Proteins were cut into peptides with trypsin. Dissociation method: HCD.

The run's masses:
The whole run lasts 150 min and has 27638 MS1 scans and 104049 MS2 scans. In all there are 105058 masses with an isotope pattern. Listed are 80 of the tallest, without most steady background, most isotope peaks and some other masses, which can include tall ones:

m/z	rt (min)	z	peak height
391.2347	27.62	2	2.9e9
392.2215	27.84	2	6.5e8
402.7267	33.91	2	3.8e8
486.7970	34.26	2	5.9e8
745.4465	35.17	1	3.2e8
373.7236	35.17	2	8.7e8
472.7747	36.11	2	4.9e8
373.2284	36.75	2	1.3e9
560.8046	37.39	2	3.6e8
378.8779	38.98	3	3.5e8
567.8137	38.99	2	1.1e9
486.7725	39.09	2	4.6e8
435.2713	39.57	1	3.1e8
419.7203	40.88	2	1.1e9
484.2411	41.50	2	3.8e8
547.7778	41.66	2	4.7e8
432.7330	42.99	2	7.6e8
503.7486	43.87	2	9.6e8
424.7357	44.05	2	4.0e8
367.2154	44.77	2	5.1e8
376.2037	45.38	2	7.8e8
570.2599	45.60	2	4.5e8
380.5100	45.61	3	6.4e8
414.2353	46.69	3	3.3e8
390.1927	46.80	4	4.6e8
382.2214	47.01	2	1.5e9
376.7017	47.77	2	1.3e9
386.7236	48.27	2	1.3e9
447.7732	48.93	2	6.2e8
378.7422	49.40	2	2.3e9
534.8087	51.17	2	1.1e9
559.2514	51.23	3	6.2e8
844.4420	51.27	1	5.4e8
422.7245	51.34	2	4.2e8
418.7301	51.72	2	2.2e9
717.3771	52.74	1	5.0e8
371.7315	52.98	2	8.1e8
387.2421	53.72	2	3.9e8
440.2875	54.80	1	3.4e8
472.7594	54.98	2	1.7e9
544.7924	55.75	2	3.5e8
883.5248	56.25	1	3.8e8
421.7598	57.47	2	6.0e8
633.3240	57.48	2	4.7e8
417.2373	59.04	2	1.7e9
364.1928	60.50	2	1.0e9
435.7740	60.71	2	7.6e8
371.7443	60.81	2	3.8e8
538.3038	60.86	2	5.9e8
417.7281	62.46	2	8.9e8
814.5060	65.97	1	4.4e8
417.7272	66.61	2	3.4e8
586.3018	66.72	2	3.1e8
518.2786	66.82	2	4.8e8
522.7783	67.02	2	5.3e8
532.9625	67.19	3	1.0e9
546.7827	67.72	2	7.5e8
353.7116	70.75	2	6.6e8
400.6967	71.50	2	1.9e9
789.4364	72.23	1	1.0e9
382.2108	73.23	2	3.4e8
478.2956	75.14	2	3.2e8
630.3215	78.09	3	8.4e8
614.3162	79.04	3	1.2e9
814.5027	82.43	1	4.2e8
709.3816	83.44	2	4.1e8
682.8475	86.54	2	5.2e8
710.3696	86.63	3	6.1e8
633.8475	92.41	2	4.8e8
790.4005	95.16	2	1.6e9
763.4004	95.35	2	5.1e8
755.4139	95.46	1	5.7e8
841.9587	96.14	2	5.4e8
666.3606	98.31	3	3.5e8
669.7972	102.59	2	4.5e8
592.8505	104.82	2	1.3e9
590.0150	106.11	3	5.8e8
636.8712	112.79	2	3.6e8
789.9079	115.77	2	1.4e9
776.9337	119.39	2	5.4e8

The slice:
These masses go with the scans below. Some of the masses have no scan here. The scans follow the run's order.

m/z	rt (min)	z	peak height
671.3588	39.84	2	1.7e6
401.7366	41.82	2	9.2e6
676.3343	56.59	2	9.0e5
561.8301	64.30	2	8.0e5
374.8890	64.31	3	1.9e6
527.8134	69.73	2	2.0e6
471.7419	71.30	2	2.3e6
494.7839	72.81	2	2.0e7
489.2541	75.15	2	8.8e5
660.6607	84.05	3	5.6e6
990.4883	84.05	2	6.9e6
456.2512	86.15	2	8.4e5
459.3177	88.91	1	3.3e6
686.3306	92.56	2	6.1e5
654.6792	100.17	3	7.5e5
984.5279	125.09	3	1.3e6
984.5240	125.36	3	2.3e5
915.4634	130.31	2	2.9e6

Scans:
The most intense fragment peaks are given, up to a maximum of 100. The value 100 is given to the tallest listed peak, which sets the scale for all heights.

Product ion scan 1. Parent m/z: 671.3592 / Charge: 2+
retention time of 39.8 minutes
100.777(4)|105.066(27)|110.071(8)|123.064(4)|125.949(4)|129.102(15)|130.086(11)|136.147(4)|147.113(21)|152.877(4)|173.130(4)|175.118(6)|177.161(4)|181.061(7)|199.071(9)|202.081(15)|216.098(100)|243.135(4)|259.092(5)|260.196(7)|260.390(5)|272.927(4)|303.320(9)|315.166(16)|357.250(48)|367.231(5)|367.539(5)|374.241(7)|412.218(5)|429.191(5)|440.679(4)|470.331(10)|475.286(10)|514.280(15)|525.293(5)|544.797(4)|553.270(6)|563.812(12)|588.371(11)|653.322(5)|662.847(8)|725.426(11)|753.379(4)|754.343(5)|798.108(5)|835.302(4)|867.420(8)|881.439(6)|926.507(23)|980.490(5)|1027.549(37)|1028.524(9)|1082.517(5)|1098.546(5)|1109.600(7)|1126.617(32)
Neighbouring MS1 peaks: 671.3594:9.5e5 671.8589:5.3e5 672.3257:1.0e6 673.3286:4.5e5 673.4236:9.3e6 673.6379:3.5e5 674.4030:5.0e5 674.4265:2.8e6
Peptide call: SQVTSNHLTNLK (0.99)
Explained peaks: 110.071: Imm-H | 129.102: y1-H2O | 130.086: y1-NH3 | 147.113: y1 | 199.071: b2-NH3 | 202.081: internal SN | 216.098: b2 | 260.196: y2 | 315.166: b3 | 374.241: y3 | 475.286: y4 | 514.280: y9++ | 563.812: y10++ | 588.371: y5 | 662.847: p-NH3++ | 725.426: y6 | 754.343: b7 | 867.420: b8 | 926.507: y8 | 1027.549: y9 | 1082.517: b10 | 1109.600: y10-NH3 | 1126.617: y10

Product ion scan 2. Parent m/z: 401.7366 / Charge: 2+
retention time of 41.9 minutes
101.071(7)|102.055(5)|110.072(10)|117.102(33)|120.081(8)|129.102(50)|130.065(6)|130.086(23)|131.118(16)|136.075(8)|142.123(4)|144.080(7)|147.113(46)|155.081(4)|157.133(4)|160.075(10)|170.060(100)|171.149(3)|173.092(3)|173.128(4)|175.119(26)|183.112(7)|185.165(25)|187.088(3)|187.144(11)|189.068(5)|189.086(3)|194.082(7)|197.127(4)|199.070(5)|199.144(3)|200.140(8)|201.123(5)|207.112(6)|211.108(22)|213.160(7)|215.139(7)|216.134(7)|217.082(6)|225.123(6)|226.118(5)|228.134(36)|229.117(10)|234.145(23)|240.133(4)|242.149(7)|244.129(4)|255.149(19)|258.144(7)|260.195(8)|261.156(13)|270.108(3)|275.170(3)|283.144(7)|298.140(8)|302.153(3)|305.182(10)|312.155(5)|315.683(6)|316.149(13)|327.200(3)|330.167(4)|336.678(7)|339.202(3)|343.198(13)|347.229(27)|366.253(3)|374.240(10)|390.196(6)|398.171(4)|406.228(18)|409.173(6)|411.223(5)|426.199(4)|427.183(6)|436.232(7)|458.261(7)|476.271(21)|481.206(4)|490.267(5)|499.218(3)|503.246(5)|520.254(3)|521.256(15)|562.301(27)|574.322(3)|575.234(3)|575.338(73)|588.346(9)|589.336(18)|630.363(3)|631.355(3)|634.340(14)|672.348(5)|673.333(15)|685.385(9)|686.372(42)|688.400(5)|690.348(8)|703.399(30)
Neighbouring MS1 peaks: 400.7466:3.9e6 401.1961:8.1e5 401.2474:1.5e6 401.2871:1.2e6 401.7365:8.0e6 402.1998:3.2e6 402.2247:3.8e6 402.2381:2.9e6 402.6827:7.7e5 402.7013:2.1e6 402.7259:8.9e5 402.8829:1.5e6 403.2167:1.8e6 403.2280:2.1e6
Peptide call: no reliable match

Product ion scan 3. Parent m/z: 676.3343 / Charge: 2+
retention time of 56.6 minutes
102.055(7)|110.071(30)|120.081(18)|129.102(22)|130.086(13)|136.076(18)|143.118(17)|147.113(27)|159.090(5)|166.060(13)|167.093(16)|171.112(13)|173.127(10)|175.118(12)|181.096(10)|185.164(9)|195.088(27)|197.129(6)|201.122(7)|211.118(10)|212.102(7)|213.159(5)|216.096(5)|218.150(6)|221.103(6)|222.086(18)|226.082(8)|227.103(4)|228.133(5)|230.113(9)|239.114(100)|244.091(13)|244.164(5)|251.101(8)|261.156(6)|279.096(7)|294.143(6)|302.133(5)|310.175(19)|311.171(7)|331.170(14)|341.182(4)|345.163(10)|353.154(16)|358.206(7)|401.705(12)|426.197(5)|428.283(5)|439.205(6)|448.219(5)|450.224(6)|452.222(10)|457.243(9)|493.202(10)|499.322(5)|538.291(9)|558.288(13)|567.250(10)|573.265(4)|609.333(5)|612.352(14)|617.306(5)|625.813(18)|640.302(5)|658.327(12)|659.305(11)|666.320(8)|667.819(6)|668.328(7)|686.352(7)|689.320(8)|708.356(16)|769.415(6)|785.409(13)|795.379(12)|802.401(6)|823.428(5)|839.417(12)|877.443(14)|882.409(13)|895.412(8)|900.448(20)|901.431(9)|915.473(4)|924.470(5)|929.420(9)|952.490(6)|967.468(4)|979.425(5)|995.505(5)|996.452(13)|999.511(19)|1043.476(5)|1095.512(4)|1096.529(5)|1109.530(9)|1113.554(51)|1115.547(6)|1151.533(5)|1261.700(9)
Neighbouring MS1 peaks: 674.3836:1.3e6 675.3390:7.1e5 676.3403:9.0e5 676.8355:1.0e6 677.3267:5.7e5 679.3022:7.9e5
Peptide call: THNVDVQTFYK (0.99)
Explained peaks: 110.071: Imm-H | 120.081: Imm-F | 129.102: y1-H2O | 130.086: y1-NH3 | 136.076: Imm-Y | 147.113: y1 | 211.118: a2 | 212.102: internal QT-H2O | 221.103: b2-H2O | 228.133: internal VQ | 230.113: internal QT | 239.114: b2 | 310.175: y2 | 353.154: b3 | 439.205: b8-H2O++ | 448.219: b8++ | 452.222: b4 | 457.243: y3 | 558.288: y4 | 567.250: b5 | 617.306: y10-NH3++ | 625.813: y10++ | 666.320: b6 | 667.819: p-NH3++ | 668.328: y5-H2O | 686.352: y5 | 785.409: y6 | 895.412: b8 | 900.448: y7 | 999.511: y8 | 1096.529: y9-NH3 | 1113.554: y9

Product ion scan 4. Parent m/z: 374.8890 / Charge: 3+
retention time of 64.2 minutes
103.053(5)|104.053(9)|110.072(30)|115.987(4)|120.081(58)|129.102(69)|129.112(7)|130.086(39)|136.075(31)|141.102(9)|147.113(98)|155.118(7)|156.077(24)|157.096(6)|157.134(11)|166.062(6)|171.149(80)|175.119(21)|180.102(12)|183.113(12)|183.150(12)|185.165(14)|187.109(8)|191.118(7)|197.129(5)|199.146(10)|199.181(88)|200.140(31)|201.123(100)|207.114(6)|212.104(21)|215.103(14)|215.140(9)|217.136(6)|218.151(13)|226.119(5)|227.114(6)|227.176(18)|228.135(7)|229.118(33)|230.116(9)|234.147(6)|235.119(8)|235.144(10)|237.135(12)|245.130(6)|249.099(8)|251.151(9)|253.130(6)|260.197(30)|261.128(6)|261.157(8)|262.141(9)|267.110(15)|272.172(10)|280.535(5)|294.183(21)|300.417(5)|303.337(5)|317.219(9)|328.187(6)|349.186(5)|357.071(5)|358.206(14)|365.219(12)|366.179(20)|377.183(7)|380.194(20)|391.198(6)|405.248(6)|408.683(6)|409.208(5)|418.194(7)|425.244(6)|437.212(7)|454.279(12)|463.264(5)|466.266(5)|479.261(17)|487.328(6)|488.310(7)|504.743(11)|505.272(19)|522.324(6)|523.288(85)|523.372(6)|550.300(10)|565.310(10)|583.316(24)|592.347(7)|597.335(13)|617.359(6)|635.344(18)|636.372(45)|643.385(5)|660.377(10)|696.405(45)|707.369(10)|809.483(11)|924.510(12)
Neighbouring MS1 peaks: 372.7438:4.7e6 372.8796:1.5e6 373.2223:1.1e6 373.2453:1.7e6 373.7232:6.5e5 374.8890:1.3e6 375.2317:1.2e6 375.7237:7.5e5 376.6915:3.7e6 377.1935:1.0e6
Peptide call: VVDLLEHVAK (0.99)
Explained peaks: 110.072: Imm-H | 129.102: y1-H2O | 130.086: y1-NH3 | 147.113: y1 | 171.149: a2 | 199.146: b2 | 200.140: y2-H2O | 201.123: y2-NH3 | 218.151: y2 | 317.219: y3 | 328.187: internal VDL | 366.179: internal EHV | 380.194: internal LEH | 405.248: y7++ | 437.212: internal EHVA | 454.279: y4 | 479.261: internal LEHV | 522.324: b5-H2O | 565.310: y5-H2O | 583.316: y5 | 696.405: y6 | 809.483: y7 | 924.510: y8

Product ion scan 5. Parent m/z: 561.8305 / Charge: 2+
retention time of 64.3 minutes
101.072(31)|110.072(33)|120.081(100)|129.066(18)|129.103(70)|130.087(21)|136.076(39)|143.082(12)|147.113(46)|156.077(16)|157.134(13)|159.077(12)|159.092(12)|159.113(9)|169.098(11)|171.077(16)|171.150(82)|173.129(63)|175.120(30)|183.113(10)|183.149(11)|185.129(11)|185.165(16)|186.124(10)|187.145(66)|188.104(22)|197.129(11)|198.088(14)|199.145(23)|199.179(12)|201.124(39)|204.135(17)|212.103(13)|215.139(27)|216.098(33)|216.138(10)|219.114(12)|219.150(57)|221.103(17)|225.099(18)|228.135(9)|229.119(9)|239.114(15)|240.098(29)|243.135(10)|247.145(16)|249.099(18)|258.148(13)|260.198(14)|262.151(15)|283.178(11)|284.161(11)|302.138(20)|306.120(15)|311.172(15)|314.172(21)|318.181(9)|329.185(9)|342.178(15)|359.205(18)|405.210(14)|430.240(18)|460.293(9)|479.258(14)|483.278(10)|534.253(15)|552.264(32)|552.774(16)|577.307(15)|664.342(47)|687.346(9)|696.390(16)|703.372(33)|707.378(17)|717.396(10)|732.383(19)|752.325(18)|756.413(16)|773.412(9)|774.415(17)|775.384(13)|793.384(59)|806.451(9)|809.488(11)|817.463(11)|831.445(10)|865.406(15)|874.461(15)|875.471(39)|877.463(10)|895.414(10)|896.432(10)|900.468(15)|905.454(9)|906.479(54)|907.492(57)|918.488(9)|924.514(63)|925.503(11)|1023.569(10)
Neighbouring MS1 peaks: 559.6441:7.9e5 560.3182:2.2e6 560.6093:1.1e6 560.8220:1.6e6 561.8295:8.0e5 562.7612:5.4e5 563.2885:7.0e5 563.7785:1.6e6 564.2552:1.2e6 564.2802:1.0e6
The same neutral mass as scan 4, in a different charge state and at about the same time. Recurring here: that scan's b2, y1, y7 and y8.
Peptide call: VVDLLEHVAK (0.99)
Explained peaks: 110.072: Imm-H | 129.103: y1-H2O | 130.087: y1-NH3 | 147.113: y1 | 171.150: a2 | 199.145: b2 | 201.124: y2-NH3 | 314.172: b3 | 806.451: b7 | 809.488: y7 | 907.492: y8-NH3 | 924.514: y8

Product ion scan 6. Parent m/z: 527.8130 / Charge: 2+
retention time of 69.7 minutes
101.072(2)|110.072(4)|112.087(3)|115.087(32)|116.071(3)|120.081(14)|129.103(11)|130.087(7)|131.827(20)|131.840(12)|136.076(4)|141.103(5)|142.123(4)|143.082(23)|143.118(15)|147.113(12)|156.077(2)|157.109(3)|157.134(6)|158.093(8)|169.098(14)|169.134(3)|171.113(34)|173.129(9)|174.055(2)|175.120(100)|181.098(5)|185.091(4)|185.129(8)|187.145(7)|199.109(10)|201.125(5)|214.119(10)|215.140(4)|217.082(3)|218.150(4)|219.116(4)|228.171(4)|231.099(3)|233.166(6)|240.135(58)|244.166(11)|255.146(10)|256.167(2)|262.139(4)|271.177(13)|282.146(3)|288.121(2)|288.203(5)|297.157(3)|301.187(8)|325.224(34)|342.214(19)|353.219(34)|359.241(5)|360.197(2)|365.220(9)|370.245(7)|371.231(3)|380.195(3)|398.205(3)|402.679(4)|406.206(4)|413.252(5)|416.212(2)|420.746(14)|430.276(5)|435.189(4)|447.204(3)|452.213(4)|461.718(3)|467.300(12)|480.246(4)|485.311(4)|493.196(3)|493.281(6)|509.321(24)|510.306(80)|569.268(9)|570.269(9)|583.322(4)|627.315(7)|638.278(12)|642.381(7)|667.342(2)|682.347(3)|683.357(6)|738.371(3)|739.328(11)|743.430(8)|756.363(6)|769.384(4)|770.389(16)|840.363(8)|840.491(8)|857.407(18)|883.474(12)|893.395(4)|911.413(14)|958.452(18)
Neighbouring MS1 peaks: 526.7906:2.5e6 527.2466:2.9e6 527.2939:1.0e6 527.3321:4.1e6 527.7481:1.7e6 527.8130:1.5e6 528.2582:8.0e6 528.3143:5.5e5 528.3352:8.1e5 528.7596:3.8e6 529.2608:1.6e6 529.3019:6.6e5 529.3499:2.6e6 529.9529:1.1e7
Peptide call: LTPTIIDGPK (0.90)
Explained peaks: 129.103: y1-H2O | 130.087: y1-NH3 | 147.113: y1 | 187.145: a2 | 215.140: b2 | 244.166: y2 | 301.187: y3 | 398.205: y4-H2O | 416.212: y4 | 420.746: y8++ | 642.381: y6 | 743.430: y7 | 840.491: y8

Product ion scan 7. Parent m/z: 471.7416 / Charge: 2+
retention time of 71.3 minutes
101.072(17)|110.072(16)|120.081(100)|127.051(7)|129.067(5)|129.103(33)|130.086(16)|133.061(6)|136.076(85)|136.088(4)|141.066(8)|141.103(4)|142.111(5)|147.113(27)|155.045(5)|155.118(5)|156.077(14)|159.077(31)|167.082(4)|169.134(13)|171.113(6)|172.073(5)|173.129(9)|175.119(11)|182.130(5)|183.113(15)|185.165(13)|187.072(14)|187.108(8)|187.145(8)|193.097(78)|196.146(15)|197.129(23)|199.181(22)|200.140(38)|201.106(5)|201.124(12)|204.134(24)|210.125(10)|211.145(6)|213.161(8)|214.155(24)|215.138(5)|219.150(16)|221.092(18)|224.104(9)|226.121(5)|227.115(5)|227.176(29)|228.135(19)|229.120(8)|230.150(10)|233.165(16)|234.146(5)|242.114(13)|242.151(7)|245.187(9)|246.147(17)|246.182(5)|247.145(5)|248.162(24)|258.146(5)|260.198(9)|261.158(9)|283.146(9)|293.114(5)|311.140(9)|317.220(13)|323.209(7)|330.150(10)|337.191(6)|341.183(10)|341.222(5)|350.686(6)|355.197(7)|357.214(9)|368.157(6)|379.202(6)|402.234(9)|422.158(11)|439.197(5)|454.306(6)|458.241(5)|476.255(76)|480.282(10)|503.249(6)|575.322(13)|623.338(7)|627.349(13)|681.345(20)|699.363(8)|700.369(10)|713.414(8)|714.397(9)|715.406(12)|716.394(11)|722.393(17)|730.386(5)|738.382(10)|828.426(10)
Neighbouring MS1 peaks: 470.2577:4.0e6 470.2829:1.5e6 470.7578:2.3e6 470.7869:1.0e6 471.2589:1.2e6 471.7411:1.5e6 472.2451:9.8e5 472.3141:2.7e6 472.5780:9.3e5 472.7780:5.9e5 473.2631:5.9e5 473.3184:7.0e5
Peptide call: GYFVPMTK (0.99)
Explained peaks: 120.081: Imm-F | 129.103: y1-H2O | 130.086: y1-NH3 | 136.076: Imm-Y | 147.113: y1 | 193.097: a2 | 221.092: b2 | 230.150: y2-H2O | 248.162: y2 | 330.150: internal PMT | 379.202: y3 | 458.241: y4-H2O | 476.255: y4 | 575.322: y5 | 722.393: y6

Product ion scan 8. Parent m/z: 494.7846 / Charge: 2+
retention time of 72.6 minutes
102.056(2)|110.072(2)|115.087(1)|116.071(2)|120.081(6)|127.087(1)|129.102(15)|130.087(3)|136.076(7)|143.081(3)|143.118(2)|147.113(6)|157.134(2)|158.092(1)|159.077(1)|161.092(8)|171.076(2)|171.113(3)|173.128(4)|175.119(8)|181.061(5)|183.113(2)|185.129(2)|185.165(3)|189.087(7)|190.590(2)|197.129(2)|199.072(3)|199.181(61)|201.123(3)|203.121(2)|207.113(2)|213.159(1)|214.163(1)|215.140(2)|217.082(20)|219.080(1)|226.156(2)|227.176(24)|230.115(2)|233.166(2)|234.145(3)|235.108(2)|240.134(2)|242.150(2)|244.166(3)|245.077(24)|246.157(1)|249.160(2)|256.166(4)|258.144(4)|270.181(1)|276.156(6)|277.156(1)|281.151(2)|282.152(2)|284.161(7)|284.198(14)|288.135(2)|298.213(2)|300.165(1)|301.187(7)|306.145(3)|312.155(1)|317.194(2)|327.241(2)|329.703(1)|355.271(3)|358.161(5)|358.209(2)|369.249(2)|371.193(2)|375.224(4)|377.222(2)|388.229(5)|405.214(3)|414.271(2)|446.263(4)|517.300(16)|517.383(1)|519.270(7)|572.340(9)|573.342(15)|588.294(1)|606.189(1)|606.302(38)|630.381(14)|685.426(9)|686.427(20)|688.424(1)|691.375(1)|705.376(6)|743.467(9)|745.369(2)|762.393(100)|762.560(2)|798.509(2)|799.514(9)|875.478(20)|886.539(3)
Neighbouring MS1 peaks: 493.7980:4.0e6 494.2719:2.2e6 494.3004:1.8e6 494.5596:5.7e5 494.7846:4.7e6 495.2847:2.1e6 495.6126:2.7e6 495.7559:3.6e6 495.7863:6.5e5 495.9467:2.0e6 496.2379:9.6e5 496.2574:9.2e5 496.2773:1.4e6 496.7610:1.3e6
Peptide call: ILGVSMAAAR (0.99)
Explained peaks: 115.087: internal AA-CO | 143.081: internal AA | 143.118: internal LG-CO | 158.092: y1-NH3 | 171.113: internal LG | 175.119: y1 | 199.181: a2 | 219.080: internal SM | 227.176: b2 | 246.157: y2 | 270.181: internal LGV | 284.198: b3 | 300.165: y3-NH3 | 317.194: y3 | 388.229: y4 | 519.270: y5 | 588.294: y6-H2O | 606.302: y6 | 705.376: y7 | 745.369: y8-NH3 | 762.393: y8 | 875.478: y9

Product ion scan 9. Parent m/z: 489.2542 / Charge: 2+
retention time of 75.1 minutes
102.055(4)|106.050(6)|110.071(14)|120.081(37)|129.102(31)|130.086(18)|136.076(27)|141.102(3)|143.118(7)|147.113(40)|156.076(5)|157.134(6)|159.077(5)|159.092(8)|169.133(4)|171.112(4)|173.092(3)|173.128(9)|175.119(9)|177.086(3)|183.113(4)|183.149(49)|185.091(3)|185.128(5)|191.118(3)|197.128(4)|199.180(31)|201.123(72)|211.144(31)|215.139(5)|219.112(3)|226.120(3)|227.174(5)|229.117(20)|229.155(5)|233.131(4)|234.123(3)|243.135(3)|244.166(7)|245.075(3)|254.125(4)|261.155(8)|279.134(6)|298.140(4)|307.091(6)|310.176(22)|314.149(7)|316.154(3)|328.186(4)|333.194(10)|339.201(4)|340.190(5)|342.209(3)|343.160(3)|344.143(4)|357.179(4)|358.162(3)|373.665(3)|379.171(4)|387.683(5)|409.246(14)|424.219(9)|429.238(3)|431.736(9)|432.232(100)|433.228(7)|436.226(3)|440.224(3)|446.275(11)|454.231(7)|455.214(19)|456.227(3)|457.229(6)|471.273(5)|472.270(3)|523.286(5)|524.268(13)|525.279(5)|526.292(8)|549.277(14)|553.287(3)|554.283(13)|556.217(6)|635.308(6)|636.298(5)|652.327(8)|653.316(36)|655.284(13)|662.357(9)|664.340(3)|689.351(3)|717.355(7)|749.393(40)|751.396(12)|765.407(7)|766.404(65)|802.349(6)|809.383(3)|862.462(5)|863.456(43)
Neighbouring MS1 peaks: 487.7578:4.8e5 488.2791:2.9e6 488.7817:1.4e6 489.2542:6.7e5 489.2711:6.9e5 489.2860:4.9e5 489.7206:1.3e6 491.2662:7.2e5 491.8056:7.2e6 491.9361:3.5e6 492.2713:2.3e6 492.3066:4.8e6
Peptide call: DLET(-18.01)LYNK (0.75); DLE(-18.01)TLYNK (0.10); something else (0.15)
Explained peaks under the best match: 102.055: Imm-E | 129.102: y1-H2O | 130.086: y1-NH3 | 136.076: Imm-Y | 147.113: y1 | 201.123: a2 | 229.117: b2 | 261.155: y2 | 358.162: b3 | 424.219: y3 | 431.736: y7++ | 554.283: b5 | 689.351: a6 | 717.355: b6 | 749.393: y6 | 862.462: y7

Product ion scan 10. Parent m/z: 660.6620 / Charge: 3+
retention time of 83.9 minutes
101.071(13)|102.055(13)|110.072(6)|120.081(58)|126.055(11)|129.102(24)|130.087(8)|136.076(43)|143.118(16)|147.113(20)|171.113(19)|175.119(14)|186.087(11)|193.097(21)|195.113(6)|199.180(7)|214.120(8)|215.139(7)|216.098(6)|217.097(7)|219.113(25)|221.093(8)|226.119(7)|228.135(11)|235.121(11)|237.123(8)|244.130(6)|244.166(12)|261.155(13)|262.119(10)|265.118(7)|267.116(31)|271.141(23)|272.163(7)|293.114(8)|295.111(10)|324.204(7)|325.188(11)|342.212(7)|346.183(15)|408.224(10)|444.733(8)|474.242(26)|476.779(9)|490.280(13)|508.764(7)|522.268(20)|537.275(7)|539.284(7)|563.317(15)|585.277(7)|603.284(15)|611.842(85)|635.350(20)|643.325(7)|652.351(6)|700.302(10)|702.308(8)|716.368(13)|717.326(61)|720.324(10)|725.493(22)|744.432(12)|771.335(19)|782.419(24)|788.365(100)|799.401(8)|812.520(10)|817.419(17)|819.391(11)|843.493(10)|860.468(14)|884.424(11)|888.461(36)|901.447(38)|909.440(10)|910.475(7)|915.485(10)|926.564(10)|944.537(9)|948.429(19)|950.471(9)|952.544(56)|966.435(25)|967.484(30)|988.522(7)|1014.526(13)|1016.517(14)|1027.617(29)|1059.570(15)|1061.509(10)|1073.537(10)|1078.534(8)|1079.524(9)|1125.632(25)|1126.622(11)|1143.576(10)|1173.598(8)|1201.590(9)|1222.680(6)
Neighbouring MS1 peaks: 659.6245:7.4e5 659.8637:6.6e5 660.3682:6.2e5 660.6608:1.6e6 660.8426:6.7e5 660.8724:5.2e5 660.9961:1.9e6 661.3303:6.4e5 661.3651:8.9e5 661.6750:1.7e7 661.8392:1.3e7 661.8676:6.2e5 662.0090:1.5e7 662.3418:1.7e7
Peptide call: VATYESSVEIIANEQGNR (0.99)
Explained peaks: 101.071: Imm-Q | 102.055: Imm-E | 136.076: Imm-Y | 143.118: a2 | 171.113: b2 | 175.119: y1 | 244.166: a3 | 272.163: b3 | 346.183: y3 | 474.242: y4 | 585.277: y5-H2O | 603.284: y5 | 700.302: y6-NH3 | 717.326: y6 | 720.324: b7-H2O | 771.335: y7-NH3 | 788.365: y7 | 819.391: b8-H2O | 884.424: y8-NH3 | 901.447: y8 | 948.429: b9-H2O | 966.435: b9 | 1014.526: y9 | 1061.509: b10-H2O | 1079.524: b10 | 1143.576: y10

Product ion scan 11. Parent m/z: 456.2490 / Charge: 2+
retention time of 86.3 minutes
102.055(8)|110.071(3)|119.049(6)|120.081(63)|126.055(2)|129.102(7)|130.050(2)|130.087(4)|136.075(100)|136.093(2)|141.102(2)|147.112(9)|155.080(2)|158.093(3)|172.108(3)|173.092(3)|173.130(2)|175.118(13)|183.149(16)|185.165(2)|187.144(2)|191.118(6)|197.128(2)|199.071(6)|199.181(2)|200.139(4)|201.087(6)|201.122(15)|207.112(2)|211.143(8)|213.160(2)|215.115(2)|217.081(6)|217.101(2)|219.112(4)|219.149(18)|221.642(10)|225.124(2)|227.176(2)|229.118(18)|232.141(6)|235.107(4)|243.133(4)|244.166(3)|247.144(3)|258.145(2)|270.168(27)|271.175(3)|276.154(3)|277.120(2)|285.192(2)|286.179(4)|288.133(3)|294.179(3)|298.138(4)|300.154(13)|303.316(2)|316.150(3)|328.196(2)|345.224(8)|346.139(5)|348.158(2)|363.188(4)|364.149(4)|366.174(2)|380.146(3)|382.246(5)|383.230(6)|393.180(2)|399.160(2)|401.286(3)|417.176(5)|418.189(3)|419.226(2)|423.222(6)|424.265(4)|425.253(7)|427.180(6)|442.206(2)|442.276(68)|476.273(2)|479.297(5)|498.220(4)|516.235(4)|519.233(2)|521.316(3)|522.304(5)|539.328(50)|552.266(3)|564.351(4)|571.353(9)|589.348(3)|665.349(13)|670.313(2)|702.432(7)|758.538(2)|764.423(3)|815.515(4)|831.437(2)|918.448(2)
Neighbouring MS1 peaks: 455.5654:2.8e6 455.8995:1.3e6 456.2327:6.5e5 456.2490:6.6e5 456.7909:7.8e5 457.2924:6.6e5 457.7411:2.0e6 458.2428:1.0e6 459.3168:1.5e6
Peptide call: FVLEFEK (0.99)
Explained peaks: 102.055: Imm-E | 120.081: Imm-F | 129.102: y1-H2O | 130.087: y1-NH3 | 147.112: y1 | 219.149: a2 | 247.144: b2 | 258.145: y2-H2O | 276.154: y2 | 423.222: y3 | 552.266: y4 | 665.349: y5 | 764.423: y6

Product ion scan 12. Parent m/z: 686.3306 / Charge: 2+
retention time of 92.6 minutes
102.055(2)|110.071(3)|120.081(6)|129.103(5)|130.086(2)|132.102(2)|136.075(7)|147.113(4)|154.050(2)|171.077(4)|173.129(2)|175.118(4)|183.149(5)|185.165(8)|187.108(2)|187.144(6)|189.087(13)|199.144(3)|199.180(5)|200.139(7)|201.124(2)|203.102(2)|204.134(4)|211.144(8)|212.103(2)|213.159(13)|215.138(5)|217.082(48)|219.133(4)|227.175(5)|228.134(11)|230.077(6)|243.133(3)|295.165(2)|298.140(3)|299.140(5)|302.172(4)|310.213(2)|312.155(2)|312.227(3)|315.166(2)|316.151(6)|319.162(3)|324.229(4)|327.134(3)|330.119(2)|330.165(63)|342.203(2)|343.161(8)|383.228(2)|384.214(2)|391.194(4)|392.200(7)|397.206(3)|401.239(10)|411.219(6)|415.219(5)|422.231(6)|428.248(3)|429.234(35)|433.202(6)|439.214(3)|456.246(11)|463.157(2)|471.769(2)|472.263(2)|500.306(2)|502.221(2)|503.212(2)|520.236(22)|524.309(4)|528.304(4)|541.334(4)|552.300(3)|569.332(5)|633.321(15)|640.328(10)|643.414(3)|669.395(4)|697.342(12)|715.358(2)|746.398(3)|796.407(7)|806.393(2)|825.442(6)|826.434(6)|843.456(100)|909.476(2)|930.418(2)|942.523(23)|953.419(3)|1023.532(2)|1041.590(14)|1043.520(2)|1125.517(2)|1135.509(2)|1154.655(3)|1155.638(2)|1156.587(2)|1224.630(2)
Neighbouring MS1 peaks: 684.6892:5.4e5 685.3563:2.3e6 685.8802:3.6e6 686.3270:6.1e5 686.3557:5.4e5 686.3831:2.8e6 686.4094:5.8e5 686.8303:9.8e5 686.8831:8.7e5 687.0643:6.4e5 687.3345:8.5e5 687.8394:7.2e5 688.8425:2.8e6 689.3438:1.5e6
Peptide call: M(+15.99)SNNLVGGFFNR (0.40); something else (0.60)
Explained peaks: 120.081: Imm-F | 171.077: b2-CH4SO | 175.118: y1 | 463.157: b4 | 640.328: y5 | 697.342: y6 | 796.407: y7 | 909.476: y8 | 1023.532: y9 | 1224.630: y11

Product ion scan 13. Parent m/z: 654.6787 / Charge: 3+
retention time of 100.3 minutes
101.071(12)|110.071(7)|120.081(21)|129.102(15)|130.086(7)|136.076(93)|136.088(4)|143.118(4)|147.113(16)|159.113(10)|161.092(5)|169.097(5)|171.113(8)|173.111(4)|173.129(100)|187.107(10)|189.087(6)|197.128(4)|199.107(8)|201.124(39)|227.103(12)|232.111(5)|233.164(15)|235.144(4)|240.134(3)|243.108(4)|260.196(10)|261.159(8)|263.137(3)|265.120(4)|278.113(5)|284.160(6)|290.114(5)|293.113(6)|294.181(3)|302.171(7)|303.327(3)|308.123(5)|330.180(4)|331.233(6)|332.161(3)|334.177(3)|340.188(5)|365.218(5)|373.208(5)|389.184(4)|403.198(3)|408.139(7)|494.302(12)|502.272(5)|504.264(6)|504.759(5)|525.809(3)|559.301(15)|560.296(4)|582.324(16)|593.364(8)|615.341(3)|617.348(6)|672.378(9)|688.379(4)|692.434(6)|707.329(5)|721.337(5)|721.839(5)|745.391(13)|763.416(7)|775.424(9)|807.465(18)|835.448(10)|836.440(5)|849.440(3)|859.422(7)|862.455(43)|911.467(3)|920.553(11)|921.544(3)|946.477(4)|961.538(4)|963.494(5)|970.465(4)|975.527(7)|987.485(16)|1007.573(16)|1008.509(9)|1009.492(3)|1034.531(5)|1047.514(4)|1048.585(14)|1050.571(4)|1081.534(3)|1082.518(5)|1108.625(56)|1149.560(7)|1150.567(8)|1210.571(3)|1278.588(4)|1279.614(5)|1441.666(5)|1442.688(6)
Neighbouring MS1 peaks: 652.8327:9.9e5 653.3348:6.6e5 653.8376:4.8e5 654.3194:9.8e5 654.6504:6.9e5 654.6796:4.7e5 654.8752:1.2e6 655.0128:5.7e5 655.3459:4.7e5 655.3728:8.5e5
Peptide call: KPEGAVYNQISSALEDLK (0.99)
Explained peaks: 101.071: Imm-Q | 129.102: y1-H2O | 130.086: y1-NH3 | 136.076: Imm-Y | 147.113: y1 | 169.097: b3-H2O++ | 260.196: y2 | 334.177: internal AVY | 504.264: y4 | 582.324: b6 | 617.348: y5 | 688.379: y6 | 745.391: b7 | 775.424: y7 | 859.422: b8 | 862.455: y8 | 970.465: b9-NH3 | 975.527: y9 | 987.485: b9

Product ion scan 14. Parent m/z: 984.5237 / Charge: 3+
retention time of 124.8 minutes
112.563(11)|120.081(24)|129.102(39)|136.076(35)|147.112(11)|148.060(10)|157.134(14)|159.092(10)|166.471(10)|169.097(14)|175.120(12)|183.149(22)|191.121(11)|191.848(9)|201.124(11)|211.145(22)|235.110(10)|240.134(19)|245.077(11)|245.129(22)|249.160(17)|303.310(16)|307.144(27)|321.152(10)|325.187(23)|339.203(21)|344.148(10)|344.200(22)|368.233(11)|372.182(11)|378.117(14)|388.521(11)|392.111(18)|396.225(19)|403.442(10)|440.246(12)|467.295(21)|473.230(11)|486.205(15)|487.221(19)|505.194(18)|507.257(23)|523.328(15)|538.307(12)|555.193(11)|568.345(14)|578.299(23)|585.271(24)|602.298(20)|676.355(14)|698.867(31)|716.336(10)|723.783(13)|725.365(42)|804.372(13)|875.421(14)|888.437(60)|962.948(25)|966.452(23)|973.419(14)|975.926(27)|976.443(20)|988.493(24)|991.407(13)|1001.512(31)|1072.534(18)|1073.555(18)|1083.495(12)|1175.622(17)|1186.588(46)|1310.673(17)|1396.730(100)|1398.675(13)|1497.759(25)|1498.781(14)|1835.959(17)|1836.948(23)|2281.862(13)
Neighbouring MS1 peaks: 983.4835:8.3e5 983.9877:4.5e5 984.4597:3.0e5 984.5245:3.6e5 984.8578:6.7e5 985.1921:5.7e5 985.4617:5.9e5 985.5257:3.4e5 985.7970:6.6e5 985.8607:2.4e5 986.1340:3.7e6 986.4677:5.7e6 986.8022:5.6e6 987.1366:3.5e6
Peptide call: LAM(+15.99)GNVC(+57.02)ILKPAAVTPLNALYFASLC(+57.02)K (0.99)
Explained peaks: 120.081: Imm-F | 129.102: y1-H2O | 136.076: Imm-Y | 147.112: y1 | 157.134: a2 | 169.097: internal PA | 183.149: internal PL-CO | 201.124: internal VT | 211.145: internal PL | 240.134: internal PAA | 245.129: y4-H2O++ | 307.144: y2 | 325.187: b4-CH4SO | 339.203: internal PAAV | 396.225: internal PLNA | 440.246: internal PAAVT | 486.205: b5-NH3 | 507.257: y4 | 578.299: y5 | 585.271: b6-NH3 | 602.298: b6 | 698.867: y12++ | 725.365: y6 | 875.421: b8 | 888.437: y7 | 988.493: b9 | 1001.512: y8 | 1072.534: y9 | 1175.622: y21++ | 1186.588: y10 | 1396.730: y12 | 1497.759: y13 | 1835.959: y17 | 1836.948: y17 isotope

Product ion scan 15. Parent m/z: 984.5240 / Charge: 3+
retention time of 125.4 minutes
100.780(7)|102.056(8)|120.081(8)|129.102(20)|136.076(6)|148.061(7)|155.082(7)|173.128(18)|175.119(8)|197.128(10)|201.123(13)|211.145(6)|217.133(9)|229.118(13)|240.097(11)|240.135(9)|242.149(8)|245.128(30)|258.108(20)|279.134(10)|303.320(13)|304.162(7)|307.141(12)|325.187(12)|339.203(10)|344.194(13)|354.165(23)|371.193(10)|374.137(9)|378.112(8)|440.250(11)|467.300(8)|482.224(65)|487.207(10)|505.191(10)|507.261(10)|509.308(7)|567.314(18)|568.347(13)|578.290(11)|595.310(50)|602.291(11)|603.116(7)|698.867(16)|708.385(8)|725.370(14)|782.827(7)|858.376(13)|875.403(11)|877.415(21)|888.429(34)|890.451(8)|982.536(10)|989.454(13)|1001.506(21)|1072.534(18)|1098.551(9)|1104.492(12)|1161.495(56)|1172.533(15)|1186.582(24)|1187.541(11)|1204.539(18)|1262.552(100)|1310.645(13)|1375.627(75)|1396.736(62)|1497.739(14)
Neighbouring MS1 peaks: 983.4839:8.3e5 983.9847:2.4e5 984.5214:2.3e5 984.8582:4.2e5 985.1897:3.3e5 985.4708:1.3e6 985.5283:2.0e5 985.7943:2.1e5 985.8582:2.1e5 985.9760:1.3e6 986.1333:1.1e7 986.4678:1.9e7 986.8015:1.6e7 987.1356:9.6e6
Same precursor as scan 14. Recurring here: that scan's y6, y7, y8, y9, y10, y12, y12++ and y13.
Peptide call: LAM(+15.99)GNVC(+57.02)ILKPAAVTPLNALYFASLC(+57.02)K (0.90)
Explained peaks: 120.081: Imm-F | 129.102: y1-H2O | 136.076: Imm-Y | 242.149: internal AAV | 245.128: y4-H2O++ | 304.162: a3 | 307.141: y2 | 325.187: b4-CH4SO | 339.203: internal PAAV | 440.250: internal PAAVT | 507.261: y4 | 509.308: internal PLNAL | 578.290: y5 | 602.291: b6 | 698.867: y12++ | 725.370: y6 | 858.376: b8-NH3 | 875.403: b8 | 888.429: y7 | 982.536: y18++ | 1001.506: y8 | 1072.534: y9 | 1186.582: y10 | 1396.736: y12 | 1497.739: y13

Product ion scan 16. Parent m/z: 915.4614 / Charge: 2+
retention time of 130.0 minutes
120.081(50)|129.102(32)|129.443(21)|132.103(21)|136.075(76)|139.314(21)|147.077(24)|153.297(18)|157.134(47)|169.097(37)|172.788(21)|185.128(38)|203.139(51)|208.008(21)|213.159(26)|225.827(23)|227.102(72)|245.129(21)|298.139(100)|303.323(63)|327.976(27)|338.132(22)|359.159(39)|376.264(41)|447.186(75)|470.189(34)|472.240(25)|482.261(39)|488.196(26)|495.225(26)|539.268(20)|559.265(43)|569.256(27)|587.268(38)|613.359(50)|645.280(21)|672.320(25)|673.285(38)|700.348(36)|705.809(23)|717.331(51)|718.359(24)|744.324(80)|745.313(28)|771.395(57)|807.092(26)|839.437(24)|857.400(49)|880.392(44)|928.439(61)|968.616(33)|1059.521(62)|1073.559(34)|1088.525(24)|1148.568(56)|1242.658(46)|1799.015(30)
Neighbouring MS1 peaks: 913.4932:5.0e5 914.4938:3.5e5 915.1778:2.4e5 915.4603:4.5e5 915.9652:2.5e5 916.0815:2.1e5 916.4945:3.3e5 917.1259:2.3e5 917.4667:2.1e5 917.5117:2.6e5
Peptide call: EVSDGVIAPGYEPEALAI (0.90)
Explained peaks: 132.103: y1 | 136.075: Imm-Y | 185.128: y2-H2O | 203.139: y2 | 298.139: b3-H2O | 359.159: internal VSDG | 447.186: internal PGYE | 470.189: b5-H2O | 482.261: internal PEALA | 488.196: b5 | 569.256: b6-H2O | 587.268: b6 | 613.359: y6 | 673.285: internal PGYEPE | 700.348: b7 | 771.395: b8 | 1059.521: y10 | 1088.525: b11

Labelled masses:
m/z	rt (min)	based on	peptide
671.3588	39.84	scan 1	SQVTSNHLTNLK
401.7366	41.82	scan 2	unknown
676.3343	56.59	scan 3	THNVDVQTFYK
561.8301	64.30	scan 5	VVDLLEHVAK
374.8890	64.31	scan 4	VVDLLEHVAK
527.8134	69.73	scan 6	LTPTIIDGPK
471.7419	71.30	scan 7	GYFVPMTK
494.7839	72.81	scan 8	ILGVSMAAAR
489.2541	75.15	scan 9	DLET(-18.01)LYNK (site uncertain)
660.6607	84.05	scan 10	VATYESSVEIIANEQGNR
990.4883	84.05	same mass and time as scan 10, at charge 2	VATYESSVEIIANEQGNR
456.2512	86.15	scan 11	FVLEFEK
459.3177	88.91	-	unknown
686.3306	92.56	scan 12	M(+15.99)SNNLVGGFFNR (only a guess)
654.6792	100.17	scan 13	KPEGAVYNQISSALEDLK
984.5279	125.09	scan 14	LAM(+15.99)GNVC(+57.02)ILKPAAVTPLNALYFASLC(+57.02)K
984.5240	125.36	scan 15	LAM(+15.99)GNVC(+57.02)ILKPAAVTPLNALYFASLC(+57.02)K
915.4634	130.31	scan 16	EVSDGVIAPGYEPEALAI